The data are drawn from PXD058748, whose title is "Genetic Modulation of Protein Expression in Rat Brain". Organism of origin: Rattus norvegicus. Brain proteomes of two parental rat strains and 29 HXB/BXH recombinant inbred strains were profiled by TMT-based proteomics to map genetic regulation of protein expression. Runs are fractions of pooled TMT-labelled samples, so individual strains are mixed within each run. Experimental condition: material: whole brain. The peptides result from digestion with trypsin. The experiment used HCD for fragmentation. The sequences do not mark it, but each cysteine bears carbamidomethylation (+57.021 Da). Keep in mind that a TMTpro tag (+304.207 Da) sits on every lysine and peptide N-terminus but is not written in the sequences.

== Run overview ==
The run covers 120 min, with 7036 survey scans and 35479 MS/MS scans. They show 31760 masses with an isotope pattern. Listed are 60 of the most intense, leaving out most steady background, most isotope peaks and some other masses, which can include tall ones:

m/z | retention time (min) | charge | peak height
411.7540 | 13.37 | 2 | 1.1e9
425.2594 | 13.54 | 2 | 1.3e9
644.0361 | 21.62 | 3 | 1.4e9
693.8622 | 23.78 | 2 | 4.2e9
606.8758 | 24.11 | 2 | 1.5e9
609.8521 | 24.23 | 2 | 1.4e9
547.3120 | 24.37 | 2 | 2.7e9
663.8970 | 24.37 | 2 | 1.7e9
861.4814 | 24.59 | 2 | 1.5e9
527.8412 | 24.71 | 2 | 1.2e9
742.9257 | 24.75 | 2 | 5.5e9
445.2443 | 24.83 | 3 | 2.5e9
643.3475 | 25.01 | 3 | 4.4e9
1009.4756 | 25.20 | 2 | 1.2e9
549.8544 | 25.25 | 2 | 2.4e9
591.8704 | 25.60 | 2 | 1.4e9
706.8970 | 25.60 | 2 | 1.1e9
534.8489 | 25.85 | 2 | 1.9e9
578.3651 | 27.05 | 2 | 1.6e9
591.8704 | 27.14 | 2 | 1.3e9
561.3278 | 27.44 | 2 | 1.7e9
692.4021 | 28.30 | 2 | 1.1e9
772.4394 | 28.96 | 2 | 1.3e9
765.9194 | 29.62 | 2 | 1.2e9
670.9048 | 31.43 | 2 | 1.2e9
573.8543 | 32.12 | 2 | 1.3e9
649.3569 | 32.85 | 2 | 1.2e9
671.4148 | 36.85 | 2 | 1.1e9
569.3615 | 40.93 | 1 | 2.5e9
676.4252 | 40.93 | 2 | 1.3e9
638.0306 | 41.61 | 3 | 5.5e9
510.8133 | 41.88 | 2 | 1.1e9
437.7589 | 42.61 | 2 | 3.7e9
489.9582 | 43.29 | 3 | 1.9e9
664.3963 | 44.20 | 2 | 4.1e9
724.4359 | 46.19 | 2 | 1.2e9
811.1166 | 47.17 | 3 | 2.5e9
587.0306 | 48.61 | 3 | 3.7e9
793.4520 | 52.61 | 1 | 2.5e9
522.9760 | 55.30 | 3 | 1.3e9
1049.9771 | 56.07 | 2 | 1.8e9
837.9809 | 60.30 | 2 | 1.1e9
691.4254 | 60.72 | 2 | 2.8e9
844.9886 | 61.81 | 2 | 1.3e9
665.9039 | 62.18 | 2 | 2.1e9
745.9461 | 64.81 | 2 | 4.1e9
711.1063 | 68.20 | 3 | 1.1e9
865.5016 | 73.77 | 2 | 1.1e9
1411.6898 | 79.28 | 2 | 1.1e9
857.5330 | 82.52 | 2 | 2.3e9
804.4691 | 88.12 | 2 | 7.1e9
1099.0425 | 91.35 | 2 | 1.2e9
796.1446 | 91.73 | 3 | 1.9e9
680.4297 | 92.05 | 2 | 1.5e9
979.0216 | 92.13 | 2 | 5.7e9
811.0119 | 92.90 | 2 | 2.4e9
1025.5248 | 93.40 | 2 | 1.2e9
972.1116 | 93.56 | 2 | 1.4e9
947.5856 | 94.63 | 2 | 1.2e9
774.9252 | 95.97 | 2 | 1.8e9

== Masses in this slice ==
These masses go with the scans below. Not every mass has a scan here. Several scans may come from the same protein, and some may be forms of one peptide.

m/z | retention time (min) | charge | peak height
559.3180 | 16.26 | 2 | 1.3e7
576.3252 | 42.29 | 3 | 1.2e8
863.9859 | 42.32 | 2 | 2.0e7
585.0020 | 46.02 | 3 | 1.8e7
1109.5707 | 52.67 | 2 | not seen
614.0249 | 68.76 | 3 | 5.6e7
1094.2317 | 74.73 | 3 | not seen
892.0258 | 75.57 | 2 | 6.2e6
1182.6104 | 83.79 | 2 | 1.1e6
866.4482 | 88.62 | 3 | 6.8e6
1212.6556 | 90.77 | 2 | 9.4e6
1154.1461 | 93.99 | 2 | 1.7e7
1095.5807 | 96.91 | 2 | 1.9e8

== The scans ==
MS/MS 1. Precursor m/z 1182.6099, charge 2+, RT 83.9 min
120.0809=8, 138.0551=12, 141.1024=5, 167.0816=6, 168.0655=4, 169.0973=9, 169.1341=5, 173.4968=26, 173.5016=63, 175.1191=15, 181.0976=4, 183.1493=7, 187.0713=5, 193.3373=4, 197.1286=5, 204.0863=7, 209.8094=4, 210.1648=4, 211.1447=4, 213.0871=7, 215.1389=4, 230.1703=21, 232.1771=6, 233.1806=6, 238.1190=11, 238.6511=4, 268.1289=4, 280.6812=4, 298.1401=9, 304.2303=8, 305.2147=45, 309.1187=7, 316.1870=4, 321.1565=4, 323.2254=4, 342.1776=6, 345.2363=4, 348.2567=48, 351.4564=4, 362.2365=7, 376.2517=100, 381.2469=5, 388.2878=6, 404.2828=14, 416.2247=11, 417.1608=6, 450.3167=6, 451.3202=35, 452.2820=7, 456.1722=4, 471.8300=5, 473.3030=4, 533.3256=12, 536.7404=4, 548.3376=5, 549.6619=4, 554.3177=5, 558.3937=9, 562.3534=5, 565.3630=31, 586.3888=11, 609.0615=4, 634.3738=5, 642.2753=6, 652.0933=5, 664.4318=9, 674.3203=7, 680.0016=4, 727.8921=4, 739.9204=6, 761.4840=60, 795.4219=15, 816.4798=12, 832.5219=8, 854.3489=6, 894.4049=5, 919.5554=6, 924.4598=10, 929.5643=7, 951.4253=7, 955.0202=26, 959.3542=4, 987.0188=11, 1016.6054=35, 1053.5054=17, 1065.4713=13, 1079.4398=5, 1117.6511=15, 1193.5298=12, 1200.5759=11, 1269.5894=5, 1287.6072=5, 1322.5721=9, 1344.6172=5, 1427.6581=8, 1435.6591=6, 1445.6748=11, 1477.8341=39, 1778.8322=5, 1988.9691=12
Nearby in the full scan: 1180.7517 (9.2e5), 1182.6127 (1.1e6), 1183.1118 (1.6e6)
Peak annotations: 376.2517 (b1); 348.2567 (a1); 305.2147 (intact tag); 175.1191 (y1); 1065.4713 (y11); 1988.9691 (y19); 816.4798 (b5); 1193.5298 (y12); 586.3888 (b3); 416.2247 (y4); 1322.5721 (y13); 558.3937 (a3); 929.5643 (b6); 674.3203 (y7); 951.4253 (y10); 342.1776 (y3-NH3); 1435.6591 (y14); 554.3177 (int PITEL); 894.4049 (y9); 1778.8322 (y17); 473.3030 (b2)
Candidate: APITELLEQNGGYGNSGPSR [0.99]
From: Cyclin-G-associated kinase (Gak, P97874)

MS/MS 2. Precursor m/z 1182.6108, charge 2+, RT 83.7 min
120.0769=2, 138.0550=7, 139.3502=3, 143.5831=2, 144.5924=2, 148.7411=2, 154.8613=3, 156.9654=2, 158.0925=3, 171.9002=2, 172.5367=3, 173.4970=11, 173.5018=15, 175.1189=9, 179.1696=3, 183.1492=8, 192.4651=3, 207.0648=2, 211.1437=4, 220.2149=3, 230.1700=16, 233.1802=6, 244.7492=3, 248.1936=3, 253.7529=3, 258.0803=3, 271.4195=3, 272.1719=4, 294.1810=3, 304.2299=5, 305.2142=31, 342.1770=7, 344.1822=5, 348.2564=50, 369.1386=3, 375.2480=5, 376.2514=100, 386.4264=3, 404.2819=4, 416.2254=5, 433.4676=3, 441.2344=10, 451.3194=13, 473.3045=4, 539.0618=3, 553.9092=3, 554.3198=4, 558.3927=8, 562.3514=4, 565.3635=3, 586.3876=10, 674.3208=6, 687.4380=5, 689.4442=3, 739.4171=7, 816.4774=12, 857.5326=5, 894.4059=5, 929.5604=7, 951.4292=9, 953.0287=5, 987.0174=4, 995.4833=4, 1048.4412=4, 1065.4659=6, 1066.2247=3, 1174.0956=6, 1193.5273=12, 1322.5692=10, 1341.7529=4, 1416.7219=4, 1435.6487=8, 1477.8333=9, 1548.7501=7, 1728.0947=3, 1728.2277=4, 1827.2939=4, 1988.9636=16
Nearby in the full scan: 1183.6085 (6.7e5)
The same precursor as scan 1 and at about the same time. The peaks in common include that scan's y7, y9, y10, y11, y12, y13, y14 and y19.
Peak annotations: 376.2514 (b1); 348.2564 (a1); 305.2142 (intact tag); 1988.9636 (y19); 1193.5273 (y12); 816.4774 (b5); 586.3876 (b3); 1322.5692 (y13); 441.2344 (int PITE); 951.4292 (y10); 175.1189 (y1); 1435.6487 (y14); 183.1492 (int PI-CO); 558.3927 (a3); 929.5604 (b6); 342.1770 (y3-NH3); 1548.7501 (y15); 674.3208 (y7); 1174.0956 (parent-NH3²⁺); 1065.4659 (y11); 894.4059 (y9); 416.2254 (y4); 344.1822 (int ITE); 687.4380 (b4); 554.3198 (int PITEL); 1048.4412 (y11-NH3); 473.3045 (b2); 211.1437 (int PI); 158.0925 (y1-NH3)
Candidate: APITELLEQNGGYGNSGPSR [0.99]
From: Cyclin-G-associated kinase (Gak, P97874)

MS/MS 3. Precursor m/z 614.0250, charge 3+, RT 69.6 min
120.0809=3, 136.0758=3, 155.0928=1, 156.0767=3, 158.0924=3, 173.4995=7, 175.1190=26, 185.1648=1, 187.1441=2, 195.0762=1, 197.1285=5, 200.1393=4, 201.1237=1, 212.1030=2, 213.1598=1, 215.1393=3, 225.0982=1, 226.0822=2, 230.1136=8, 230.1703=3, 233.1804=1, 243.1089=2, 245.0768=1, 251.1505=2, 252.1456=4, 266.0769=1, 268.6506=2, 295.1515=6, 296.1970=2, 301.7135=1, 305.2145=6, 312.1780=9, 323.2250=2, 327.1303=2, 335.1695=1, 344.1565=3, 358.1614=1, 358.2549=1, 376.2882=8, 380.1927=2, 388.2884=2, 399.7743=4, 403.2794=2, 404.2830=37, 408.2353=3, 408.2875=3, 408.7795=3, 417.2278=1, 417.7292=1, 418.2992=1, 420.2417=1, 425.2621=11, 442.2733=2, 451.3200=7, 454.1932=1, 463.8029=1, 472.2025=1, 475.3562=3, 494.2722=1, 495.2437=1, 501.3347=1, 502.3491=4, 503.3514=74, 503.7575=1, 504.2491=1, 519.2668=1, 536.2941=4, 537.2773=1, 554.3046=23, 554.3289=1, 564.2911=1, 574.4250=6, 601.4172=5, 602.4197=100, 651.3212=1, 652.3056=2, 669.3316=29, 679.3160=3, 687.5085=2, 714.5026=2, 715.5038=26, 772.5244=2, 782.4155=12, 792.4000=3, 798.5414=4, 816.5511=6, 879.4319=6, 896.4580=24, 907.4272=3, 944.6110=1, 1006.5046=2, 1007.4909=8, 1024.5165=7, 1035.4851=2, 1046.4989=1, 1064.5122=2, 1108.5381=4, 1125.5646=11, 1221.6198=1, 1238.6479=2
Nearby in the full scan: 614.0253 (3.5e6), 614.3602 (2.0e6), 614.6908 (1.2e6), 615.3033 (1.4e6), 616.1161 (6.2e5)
Peak annotations: 602.4197 (b3); 503.3514 (b2); 404.2830 (b1); 669.3316 (y5); 175.1190 (y1); 715.5038 (b4); 896.4580 (y7); 554.3046 (y4); 782.4155 (y6); 1125.5646 (y9); 425.2621 (y3); 312.1780 (y2); 230.1136 (int TQ); 1007.4909 (y8-NH3); 376.2882 (a1); 1024.5165 (y8); 305.2145 (intact tag); 295.1515 (y2-NH3); 574.4250 (a3); 879.4319 (y7-NH3); 816.5511 (b5); 197.1285 (int IT-H2O); 798.5414 (b5-H2O); 536.2941 (y4-H2O); 1108.5381 (y9-NH3); 475.3562 (a2); 344.1565 (int TQN); 408.2353 (y3-NH3); 158.0924 (y1-NH3); 215.1393 (int IT); 652.3056 (y5-NH3); 268.6506 (y4-H2O²⁺); 251.1505 (int LH); 1006.5046 (y8-H2O); 243.1089 (int QN); 380.1927 (int ELH); 1238.6479 (y10); 687.5085 (a4); 187.1441 (int IT-CO); 212.1030 (int TQ-H2O); 358.1614 (int IDE); 503.7575 (y8-H2O²⁺); 472.2025 (int NIDE); 185.1648 (int VI-CO); 245.0768 (int DE); 537.2773 (y4-NH3); 504.2491 (y8-NH3²⁺); 1221.6198 (y10-NH3); 651.3212 (y5-H2O); 213.1598 (int VI); 335.1695 (y5²⁺); 944.6110 (b6)
Candidate: VVVITQNIDELHR [0.99]
From: NAD-dependent protein deacylase sirtuin-5, mitochondrial (Sirt5, Q68FX9)

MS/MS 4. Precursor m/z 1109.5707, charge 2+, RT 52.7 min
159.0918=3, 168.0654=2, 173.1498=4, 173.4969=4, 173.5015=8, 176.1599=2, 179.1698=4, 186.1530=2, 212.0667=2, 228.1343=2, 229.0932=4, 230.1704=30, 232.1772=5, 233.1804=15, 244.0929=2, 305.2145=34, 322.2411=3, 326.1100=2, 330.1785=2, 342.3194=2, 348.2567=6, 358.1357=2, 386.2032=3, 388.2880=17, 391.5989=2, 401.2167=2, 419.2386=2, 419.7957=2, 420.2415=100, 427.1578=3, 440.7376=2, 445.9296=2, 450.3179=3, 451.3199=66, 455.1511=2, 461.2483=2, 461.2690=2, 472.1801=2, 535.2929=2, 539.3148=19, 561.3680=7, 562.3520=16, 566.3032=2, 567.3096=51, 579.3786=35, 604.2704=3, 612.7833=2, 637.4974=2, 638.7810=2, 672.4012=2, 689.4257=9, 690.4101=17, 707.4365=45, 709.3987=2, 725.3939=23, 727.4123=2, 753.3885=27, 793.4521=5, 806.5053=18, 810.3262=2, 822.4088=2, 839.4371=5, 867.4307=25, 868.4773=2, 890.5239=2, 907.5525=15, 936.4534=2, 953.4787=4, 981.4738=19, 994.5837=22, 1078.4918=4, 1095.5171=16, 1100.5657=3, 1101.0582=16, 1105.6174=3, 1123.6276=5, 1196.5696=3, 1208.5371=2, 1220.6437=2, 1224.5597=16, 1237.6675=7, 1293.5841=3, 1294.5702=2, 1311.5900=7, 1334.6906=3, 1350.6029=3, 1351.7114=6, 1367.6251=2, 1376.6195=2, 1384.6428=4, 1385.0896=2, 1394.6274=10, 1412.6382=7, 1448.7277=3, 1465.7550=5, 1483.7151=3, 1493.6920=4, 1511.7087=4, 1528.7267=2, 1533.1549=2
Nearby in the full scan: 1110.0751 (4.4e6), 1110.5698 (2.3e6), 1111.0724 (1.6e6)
Peak annotations: 420.2415 (b1); 451.3199 (y1); 567.3096 (b2); 707.4365 (y3); 579.3786 (y2); 305.2145 (intact tag); 753.3885 (b3); 867.4307 (b4); 725.3939 (a3); 994.5837 (y6); 539.3148 (a2); 981.4738 (b5); 806.5053 (y4); 690.4101 (y3-NH3); 1095.5171 (b6); 1224.5597 (b7); 1101.0582 (parent-NH3²⁺); 562.3520 (y2-NH3); 907.5525 (y5); 1394.6274 (b9-H2O); 689.4257 (y3-H2O); 1237.6675 (y8); 1412.6382 (b9); 1311.5900 (b8); 561.3680 (y2-H2O); 1351.7114 (y9); 1123.6276 (y7); 1465.7550 (y10); 839.4371 (a4); 953.4787 (a5); 1511.7087 (b10); 229.0932 (int NN); 1384.6428 (a9); 1493.6920 (b10-H2O); 1078.4918 (b6-NH3); 1293.5841 (b8-H2O); 1105.6174 (y7-H2O); 159.0918 (W immonium); 1334.6906 (y9-NH3); 1196.5696 (a7); 1483.7151 (a10); 1100.5657 (parent-H2O²⁺); 1448.7277 (y10-NH3); 1294.5702 (b8-NH3); 358.1357 (int NNE); 244.0929 (int NE); 1220.6437 (y8-NH3); 890.5239 (y5-NH3); 472.1801 (int NNNE); 228.1343 (int VQ)
Candidate: DFWNNNESTVQQK [0.99]
From: Isoform 2 of Synaptotagmin-7 (Syt7, Q62747-2) (or a close relative)

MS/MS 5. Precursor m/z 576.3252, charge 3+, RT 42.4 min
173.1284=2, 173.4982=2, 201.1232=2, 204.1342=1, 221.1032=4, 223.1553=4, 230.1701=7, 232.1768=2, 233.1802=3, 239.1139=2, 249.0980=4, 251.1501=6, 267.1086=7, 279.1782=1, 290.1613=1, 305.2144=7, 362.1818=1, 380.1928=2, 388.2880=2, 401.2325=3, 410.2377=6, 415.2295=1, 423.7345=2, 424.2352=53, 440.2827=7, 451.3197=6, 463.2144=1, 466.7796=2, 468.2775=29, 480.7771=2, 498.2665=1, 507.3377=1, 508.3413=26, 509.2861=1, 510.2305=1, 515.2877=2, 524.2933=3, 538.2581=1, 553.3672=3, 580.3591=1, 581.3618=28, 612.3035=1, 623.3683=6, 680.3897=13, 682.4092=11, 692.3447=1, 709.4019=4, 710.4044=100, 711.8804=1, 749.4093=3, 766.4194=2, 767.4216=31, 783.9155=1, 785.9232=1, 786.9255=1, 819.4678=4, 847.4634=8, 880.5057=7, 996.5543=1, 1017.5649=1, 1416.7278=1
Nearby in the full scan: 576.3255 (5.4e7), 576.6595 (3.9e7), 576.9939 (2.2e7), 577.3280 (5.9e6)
Peak annotations: 710.4044 (b3); 424.2352 (b4²⁺); 767.4216 (y5); 468.2775 (b1); 581.3618 (b2); 508.3413 (y2); 680.3897 (y4); 682.4092 (a3); 847.4634 (b4); 305.2144 (intact tag); 880.5057 (y6); 440.2827 (a1); 267.1086 (int EH); 251.1501 (int HL); 451.3197 (y1); 623.3683 (y3); 223.1553 (int HL-CO); 819.4678 (a4); 249.0980 (int EH-H2O); 553.3672 (a2); 524.2933 (b6²⁺); 749.4093 (y5-H2O); 380.1928 (int LEH); 480.7771 (b5²⁺); 515.2877 (b6-H2O²⁺); 239.1139 (int EH-CO); 173.1284 (int LS-CO); 201.1232 (int LS); 509.2861 (y7²⁺); 415.2295 (b4-H2O²⁺); 362.1818 (int LEH-H2O); 1017.5649 (y7)
Candidate: YLEHLSGDGK [0.99]
From: ATP-dependent 6-phosphofructokinase, platelet type (Pfkp, P47860)

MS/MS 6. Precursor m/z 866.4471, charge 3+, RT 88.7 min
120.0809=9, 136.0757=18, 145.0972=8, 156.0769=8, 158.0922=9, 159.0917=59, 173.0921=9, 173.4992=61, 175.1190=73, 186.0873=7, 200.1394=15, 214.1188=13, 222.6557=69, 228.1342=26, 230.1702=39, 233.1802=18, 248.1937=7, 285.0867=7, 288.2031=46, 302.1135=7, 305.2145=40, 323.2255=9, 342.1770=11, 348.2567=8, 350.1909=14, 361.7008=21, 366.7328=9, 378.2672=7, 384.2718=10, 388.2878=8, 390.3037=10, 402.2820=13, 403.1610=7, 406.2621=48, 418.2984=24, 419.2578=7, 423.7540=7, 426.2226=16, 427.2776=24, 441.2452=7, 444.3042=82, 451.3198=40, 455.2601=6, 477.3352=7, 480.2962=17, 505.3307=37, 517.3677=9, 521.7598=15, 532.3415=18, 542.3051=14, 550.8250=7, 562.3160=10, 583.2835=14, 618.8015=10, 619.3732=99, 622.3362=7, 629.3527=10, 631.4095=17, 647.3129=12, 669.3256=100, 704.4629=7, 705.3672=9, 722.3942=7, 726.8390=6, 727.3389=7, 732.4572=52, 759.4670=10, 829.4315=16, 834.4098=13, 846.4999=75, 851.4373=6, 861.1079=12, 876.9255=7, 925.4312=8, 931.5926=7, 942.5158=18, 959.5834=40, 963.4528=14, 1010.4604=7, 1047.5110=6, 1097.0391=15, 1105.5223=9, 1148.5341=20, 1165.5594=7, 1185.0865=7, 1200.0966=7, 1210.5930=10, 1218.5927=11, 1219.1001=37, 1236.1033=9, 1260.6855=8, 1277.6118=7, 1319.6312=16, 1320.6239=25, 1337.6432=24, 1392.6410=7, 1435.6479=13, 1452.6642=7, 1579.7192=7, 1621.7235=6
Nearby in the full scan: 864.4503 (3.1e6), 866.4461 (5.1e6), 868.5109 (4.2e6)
Peak annotations: 669.3256 (y11²⁺); 619.3732 (b3); 444.3042 (y3); 846.4999 (b5); 175.1190 (y1); 222.6557 (y3²⁺); 159.0917 (W immonium); 732.4572 (b4); 406.2621 (b1); 288.2031 (y2); 959.5834 (b6); 305.2145 (intact tag); 505.3307 (b2); 228.1342 (int NL); 1320.6239 (y11-NH3); 427.2776 (y3-NH3); 1337.6432 (y11); 361.7008 (y5²⁺); 1148.5341 (y9-NH3); 136.0757 (Y immonium); 1319.6312 (y11-H2O); 426.2226 (y6²⁺); 200.1394 (int NL-CO); 963.4528 (y7-NH3); 583.2835 (y9²⁺); 542.3051 (y4-NH3); 834.4098 (y6-NH3); 1435.6479 (y12-NH3); 214.1188 (int VN); 1218.5927 (y10-H2O); 342.1770 (int NLN); 618.8015 (y10²⁺); 158.0922 (y1-NH3); 705.3672 (y5-NH3); 173.0921 (int TA); 1260.6855 (b8); 145.0972 (int TA-CO); 477.3352 (a2); 403.1610 (int WDT); 186.0873 (int GQ); 302.1135 (int WD); 1165.5594 (y9); 1452.6642 (y12); 931.5926 (a6); 378.2672 (a1); 727.3389 (y12²⁺ isotope); 722.3942 (y5); 441.2452 (int VNLN); 704.4629 (a4); 455.2601 (int NLNL); 1621.7235 (y13-NH3); 851.4373 (y6); 726.8390 (y12²⁺)
Candidate: TVNLNLWDTAGQEEYDRLR [0.99]
From: Rho-related GTP-binding protein RhoG (Rhog, Q32PX6)

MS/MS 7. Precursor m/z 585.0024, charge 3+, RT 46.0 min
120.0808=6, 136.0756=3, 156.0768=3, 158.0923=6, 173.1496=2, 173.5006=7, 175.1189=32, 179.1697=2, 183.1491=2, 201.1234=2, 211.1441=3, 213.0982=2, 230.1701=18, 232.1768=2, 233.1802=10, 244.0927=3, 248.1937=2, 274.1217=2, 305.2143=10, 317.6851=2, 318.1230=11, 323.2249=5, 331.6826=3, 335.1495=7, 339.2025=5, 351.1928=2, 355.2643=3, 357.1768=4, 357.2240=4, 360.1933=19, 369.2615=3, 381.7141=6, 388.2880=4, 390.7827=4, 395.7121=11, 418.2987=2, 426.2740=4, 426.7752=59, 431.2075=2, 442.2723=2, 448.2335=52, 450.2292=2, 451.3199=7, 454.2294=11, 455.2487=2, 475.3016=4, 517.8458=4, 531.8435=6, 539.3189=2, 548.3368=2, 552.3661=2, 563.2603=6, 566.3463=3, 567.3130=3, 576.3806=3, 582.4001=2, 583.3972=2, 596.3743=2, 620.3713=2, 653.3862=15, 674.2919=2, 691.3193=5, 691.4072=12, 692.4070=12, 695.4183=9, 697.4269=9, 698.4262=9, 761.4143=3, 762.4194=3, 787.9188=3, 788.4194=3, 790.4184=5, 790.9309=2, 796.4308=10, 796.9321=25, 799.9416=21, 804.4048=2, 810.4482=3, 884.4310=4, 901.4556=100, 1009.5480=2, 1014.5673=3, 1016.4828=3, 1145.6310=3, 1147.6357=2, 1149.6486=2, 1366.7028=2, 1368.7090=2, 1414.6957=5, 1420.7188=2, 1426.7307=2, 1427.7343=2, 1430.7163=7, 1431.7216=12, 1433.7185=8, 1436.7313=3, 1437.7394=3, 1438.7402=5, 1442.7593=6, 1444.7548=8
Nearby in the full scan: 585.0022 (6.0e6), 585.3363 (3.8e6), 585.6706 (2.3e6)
Peak annotations: 901.4556 (y7); 426.7752 (b2²⁺); 448.2335 (y3); 175.1189 (y1); 653.3862 (b6²⁺); 318.1230 (y2-NH3); 454.2294 (int DPLQ); 305.2143 (intact tag); 335.1495 (y2); 158.0923 (y1-NH3); 563.2603 (y4); 531.8435 (b4²⁺); 691.3193 (y5); 339.2025 (int PLQ); 475.3016 (b3²⁺); 884.4310 (y7-NH3); 357.1768 (int LQD); 1016.4828 (y8); 567.3130 (int PLQDI); 244.0927 (int QD); 369.2615 (b1²⁺); 211.1441 (int PL); 183.1491 (int PL-CO); 674.2919 (y5-NH3); 431.2075 (y3-NH3); 274.1217 (int IC); 804.4048 (y6)
Candidate: KDPLQDICR [0.99]
From: RCG40012, isoform CRA_a (Pgm2l1, A6I6M0)

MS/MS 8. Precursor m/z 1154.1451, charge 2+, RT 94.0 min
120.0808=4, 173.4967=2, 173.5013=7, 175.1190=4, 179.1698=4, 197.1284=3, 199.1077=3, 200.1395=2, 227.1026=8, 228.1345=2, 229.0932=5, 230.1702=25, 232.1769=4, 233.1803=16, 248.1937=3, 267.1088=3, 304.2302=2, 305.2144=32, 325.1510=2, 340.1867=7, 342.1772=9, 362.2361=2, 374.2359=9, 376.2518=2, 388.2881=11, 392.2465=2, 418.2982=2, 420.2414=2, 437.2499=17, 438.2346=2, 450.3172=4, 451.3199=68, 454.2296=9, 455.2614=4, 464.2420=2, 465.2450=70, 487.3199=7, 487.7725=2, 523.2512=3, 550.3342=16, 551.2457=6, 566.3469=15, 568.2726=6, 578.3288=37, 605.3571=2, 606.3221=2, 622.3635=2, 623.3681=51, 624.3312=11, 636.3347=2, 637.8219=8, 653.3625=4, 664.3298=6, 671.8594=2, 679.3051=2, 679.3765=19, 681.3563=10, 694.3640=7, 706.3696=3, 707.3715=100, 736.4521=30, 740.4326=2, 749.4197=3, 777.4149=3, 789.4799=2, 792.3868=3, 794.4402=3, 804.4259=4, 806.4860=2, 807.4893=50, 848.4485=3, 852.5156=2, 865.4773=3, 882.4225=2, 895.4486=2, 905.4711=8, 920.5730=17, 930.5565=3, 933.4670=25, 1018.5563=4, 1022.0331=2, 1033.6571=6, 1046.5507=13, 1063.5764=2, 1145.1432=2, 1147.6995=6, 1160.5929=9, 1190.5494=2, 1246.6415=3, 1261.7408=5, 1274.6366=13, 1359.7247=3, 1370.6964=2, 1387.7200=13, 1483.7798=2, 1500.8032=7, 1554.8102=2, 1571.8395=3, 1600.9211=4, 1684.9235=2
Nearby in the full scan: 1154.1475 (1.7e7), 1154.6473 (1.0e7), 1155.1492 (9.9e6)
Peak annotations: 707.3715 (b3); 465.2450 (b1); 451.3199 (y1); 623.3681 (y3); 807.4893 (y5); 578.3288 (b2); 305.2144 (intact tag); 736.4521 (y4); 933.4670 (b5); 679.3765 (a3); 437.2499 (a1); 920.5730 (y6); 550.3342 (a2); 566.3469 (y2); 1046.5507 (b6); 1274.6366 (b8); 1387.7200 (b9); 681.3563 (int PELNNL); 454.2296 (int PELN); 342.1772 (int LNN); 1160.5929 (b7); 905.4711 (a5); 227.1026 (int EP); 340.1867 (int IEP); 1500.8032 (b10); 1033.6571 (y7); 568.2726 (int PELNN); 1147.6995 (y8); 1261.7408 (y9); 229.0932 (int NN); 1600.9211 (y12); 1018.5563 (a6); 455.2614 (int LNNL); 804.4259 (b4); 1571.8395 (b11); 199.1077 (int EP-CO); 1246.6415 (a8); 1359.7247 (a9); 1145.1432 (parent-H2O²⁺); 1370.6964 (b9-NH3); 228.1345 (int LN); 1554.8102 (b11-NH3); 1684.9235 (b12); 605.3571 (y3-H2O); 622.3635 (y9-H2O²⁺); 789.4799 (y5-H2O); 200.1395 (int LN-CO); 1483.7798 (b10-NH3)
Candidate: CIEPELNNLIALGDK [0.99]
From: Exocyst complex component 1 (Exoc1, A0A8I5ZLJ5)

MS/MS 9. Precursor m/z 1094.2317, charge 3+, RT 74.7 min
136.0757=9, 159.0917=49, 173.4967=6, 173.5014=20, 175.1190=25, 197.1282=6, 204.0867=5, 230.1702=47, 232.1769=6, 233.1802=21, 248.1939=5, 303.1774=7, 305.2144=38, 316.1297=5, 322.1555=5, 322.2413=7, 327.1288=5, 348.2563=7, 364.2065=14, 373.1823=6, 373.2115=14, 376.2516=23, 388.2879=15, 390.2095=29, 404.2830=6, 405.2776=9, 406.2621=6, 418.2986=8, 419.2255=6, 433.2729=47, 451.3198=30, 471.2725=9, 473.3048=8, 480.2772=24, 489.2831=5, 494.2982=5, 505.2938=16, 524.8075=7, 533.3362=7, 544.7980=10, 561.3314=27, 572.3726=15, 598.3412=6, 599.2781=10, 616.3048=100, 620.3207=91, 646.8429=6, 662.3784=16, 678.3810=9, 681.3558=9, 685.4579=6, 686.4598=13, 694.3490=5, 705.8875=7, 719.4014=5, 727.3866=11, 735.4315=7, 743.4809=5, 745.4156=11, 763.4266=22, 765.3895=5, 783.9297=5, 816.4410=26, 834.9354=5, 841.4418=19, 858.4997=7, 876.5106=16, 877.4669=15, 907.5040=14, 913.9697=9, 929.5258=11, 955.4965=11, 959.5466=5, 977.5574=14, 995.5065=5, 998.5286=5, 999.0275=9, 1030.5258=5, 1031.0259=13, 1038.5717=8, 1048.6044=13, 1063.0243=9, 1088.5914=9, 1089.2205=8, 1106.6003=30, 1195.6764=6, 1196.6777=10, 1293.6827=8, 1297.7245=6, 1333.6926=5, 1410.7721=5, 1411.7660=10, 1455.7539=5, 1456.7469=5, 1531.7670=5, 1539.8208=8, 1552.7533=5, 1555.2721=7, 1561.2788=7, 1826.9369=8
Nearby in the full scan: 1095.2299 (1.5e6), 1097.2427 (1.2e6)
Peak annotations: 616.3048 (y5); 159.0917 (W immonium); 433.2729 (b1); 305.2144 (intact tag); 1106.6003 (b7); 390.2095 (y3); 561.3314 (b2); 175.1190 (y1); 763.4266 (b4); 876.5106 (b5); 662.3784 (b3); 977.5574 (b6); 1048.6044 (y6); 745.4156 (b4-H2O); 599.2781 (y5-NH3); 405.2776 (a1); 1088.5914 (b7-H2O); 136.0757 (Y immonium); 1539.8208 (y10); 524.8075 (y6²⁺); 533.3362 (a2); 858.4997 (b5-H2O); 705.8875 (y9²⁺); 735.4315 (a4); 303.1774 (y2); 1195.6764 (y7); 598.3412 (y7²⁺); 373.1823 (y3-NH3); 1410.7721 (y9); 959.5466 (b6-H2O); 1456.7469 (b9 isotope); 1455.7539 (b9)
Candidate: QQTTLTEWYSAQENTFKPESQR [0.99]
From: 3'-5' RNA helicase YTHDC2 (Ythdc2, A0A8I5ZKH1)

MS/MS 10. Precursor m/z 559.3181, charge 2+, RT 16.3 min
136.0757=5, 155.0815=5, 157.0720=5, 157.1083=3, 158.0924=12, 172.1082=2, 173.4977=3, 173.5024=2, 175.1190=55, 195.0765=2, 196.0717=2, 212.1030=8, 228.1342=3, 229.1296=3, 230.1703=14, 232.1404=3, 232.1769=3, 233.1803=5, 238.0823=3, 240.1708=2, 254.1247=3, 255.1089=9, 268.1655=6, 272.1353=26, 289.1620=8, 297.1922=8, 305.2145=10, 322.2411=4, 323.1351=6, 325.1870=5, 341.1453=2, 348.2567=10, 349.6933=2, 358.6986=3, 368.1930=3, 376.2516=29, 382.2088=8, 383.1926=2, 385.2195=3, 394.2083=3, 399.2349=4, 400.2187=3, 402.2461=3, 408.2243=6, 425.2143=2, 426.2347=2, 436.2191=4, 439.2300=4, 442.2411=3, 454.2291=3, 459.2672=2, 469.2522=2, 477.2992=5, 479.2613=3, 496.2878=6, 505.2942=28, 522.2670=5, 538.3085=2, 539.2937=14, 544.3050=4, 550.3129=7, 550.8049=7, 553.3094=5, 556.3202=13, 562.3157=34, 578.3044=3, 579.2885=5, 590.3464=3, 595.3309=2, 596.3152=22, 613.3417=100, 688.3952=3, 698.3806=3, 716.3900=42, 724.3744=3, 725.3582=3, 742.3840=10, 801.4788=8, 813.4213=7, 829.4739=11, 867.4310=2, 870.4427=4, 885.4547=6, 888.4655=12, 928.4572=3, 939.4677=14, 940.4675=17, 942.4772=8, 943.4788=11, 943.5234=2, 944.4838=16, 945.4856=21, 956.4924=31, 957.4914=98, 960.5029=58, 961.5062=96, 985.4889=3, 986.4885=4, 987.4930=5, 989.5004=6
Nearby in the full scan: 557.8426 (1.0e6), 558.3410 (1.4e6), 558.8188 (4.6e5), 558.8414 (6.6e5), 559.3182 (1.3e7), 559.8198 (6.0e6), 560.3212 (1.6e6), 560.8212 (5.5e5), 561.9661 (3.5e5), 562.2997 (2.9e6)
Peak annotations: 613.3417 (y6); 175.1190 (y1); 716.3900 (b5); 562.3157 (b3); 376.2516 (b1); 505.2942 (b2); 272.1353 (y2-NH3); 596.3152 (y6-NH3); 539.2937 (y5-NH3); 556.3202 (y5); 158.0924 (y1-NH3); 829.4739 (b6); 305.2145 (intact tag); 348.2567 (a1); 742.3840 (y7); 289.1620 (y2); 212.1030 (int GPG); 801.4788 (a6); 382.2088 (int PGLN); 550.3129 (parent-H2O²⁺); 550.8049 (parent-NH3²⁺); 268.1655 (int PGL); 477.2992 (a2); 155.0815 (int GP); 325.1870 (int GPGL); 544.3050 (b3-H2O); 688.3952 (a5); 402.2461 (y3); 725.3582 (y7-NH3); 698.3806 (b5-H2O); 724.3744 (y7-H2O); 157.1083 (y1-H2O); 228.1342 (int LN); 442.2411 (y4-NH3); 385.2195 (y3-NH3); 459.2672 (y4); 943.5234 (b7); 341.1453 (int EGPG)
Candidate: AEGPGLNR [0.99]
From: Filamin A (Flna, A0A8I5ZV49)

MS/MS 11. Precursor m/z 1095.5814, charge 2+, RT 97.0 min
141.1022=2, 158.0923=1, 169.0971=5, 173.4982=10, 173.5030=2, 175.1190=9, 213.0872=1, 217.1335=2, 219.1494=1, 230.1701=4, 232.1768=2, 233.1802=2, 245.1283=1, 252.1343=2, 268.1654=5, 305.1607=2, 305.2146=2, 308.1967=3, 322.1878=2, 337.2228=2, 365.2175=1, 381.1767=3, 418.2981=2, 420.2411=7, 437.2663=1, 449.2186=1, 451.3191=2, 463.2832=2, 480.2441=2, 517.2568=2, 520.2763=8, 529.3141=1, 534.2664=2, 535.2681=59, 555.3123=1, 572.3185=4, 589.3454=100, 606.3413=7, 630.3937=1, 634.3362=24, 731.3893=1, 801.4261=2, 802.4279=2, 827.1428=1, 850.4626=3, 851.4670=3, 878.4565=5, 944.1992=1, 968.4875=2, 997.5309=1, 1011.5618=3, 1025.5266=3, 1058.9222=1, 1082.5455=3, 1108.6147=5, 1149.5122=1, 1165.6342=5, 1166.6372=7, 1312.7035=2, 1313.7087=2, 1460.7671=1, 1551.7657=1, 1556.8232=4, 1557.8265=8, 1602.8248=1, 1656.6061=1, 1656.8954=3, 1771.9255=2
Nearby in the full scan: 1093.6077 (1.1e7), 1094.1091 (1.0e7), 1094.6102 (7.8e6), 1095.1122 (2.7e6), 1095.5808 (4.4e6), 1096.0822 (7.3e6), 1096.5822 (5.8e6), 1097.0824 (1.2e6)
Peak annotations: 589.3454 (y5); 535.2681 (b2); 634.3362 (b3); 175.1190 (y1); 520.2763 (int PPLPD); 606.3413 (a3); 420.2411 (b1); 1166.6372 (y11 isotope); 169.0971 (int PA); 1165.6342 (y11); 268.1654 (int PAV); 1108.6147 (y10); 878.4565 (b5); 1556.8232 (y14); 572.3185 (y5-NH3); 1082.5455 (b7); 381.1767 (int PDPA); 308.1967 (int PPL); 1025.5266 (b6); 1011.5618 (y9); 850.4626 (a5); 1313.7087 (y12 isotope); 480.2441 (int PDPAV); 305.1607 (y2-NH3); 322.1878 (y2); 217.1335 (int PF-CO); 1312.7035 (y12); 517.2568 (b2-H2O); 305.2146 (intact tag); 141.1022 (int PA-CO); 252.1343 (int GPP); 801.4261 (y7); 245.1283 (int PF); 731.3893 (b4); 997.5309 (a6); 158.0923 (y1-NH3); 449.2186 (int PFFG); 213.0872 (int PD); 365.2175 (int GPPL)
Candidate: DDVPFFGPPLPDPAVFR [0.99]
From: RAP1, GTPase activating protein 1, isoform CRA_a (Rap1gap, A6ITE4)

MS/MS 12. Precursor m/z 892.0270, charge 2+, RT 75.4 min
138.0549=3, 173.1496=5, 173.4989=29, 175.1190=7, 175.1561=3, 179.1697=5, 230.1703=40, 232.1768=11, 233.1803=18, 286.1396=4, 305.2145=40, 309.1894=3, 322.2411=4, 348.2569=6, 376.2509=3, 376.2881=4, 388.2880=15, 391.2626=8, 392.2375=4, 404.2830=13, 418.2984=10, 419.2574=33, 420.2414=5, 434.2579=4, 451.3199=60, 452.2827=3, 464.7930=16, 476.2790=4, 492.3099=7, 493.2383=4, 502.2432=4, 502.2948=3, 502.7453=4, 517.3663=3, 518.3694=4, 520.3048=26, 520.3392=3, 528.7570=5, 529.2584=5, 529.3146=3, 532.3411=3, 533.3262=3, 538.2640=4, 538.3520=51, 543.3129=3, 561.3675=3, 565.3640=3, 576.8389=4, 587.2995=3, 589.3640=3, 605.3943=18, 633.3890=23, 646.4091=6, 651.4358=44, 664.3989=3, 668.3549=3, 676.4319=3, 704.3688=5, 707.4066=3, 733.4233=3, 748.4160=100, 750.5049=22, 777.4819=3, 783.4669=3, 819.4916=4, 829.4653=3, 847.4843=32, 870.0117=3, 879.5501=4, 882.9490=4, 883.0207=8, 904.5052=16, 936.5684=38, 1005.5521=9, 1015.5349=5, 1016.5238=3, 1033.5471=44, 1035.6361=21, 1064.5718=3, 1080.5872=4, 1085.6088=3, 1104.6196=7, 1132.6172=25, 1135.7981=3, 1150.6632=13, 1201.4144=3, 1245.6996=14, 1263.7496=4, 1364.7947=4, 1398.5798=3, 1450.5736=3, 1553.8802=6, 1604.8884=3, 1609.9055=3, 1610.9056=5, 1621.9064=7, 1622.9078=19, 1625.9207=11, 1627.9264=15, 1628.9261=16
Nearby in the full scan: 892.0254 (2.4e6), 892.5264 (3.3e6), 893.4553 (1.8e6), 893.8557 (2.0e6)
Peak annotations: 748.4160 (b4); 451.3199 (y1); 538.3520 (y2); 1033.5471 (b7); 651.4358 (y3); 305.2145 (intact tag); 936.5684 (y6); 419.2574 (b1); 847.4843 (b5); 520.3048 (b2); 1132.6172 (b8); 633.3890 (b3); 750.5049 (y4); 1035.6361 (y7); 605.3943 (a3); 904.5052 (b6); 1245.6996 (b9); 1150.6632 (y8); 1005.5521 (a7); 883.0207 (parent-H2O²⁺); 391.2626 (a1); 492.3099 (a2); 1104.6196 (a8); 1015.5349 (b7-H2O); 1364.7947 (y10); 1263.7496 (y9); 819.4916 (a5); 286.1396 (int VGE); 879.5501 (y5); 1016.5238 (b7-NH3); 520.3392 (y2-H2O); 502.2948 (b2-H2O)
Candidate: NTLDVGEVLSK [0.99]
From: ArfGAP with GTPase domain, ankyrin repeat and PH domain 1 (Agap1, A0A8I6AWZ3)

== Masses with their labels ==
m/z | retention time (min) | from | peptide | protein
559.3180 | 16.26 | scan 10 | AEGPGLNR | Flna
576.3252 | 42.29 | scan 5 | YLEHLSGDGK | Pfkp
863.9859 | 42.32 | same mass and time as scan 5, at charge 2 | YLEHLSGDGK | Pfkp
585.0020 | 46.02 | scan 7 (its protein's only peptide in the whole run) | KDPLQDICR | Pgm2l1 (rests on one peptide)
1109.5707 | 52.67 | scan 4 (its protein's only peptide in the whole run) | DFWNNNESTVQQK | Syt7 (or a close relative) (rests on one peptide)
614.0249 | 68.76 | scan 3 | VVVITQNIDELHR | Sirt5
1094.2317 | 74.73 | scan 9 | QQTTLTEWYSAQENTFKPESQR | Ythdc2
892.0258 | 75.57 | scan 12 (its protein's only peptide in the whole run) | NTLDVGEVLSK | Agap1 (rests on one peptide)
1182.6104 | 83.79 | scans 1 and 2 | APITELLEQNGGYGNSGPSR | Gak
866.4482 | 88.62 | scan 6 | TVNLNLWDTAGQEEYDRLR | Rhog
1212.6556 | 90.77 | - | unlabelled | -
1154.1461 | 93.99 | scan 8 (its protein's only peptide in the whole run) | CIEPELNNLIALGDK | Exoc1 (rests on one peptide)
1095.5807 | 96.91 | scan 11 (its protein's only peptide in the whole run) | DDVPFFGPPLPDPAVFR | Rap1gap (rests on one peptide)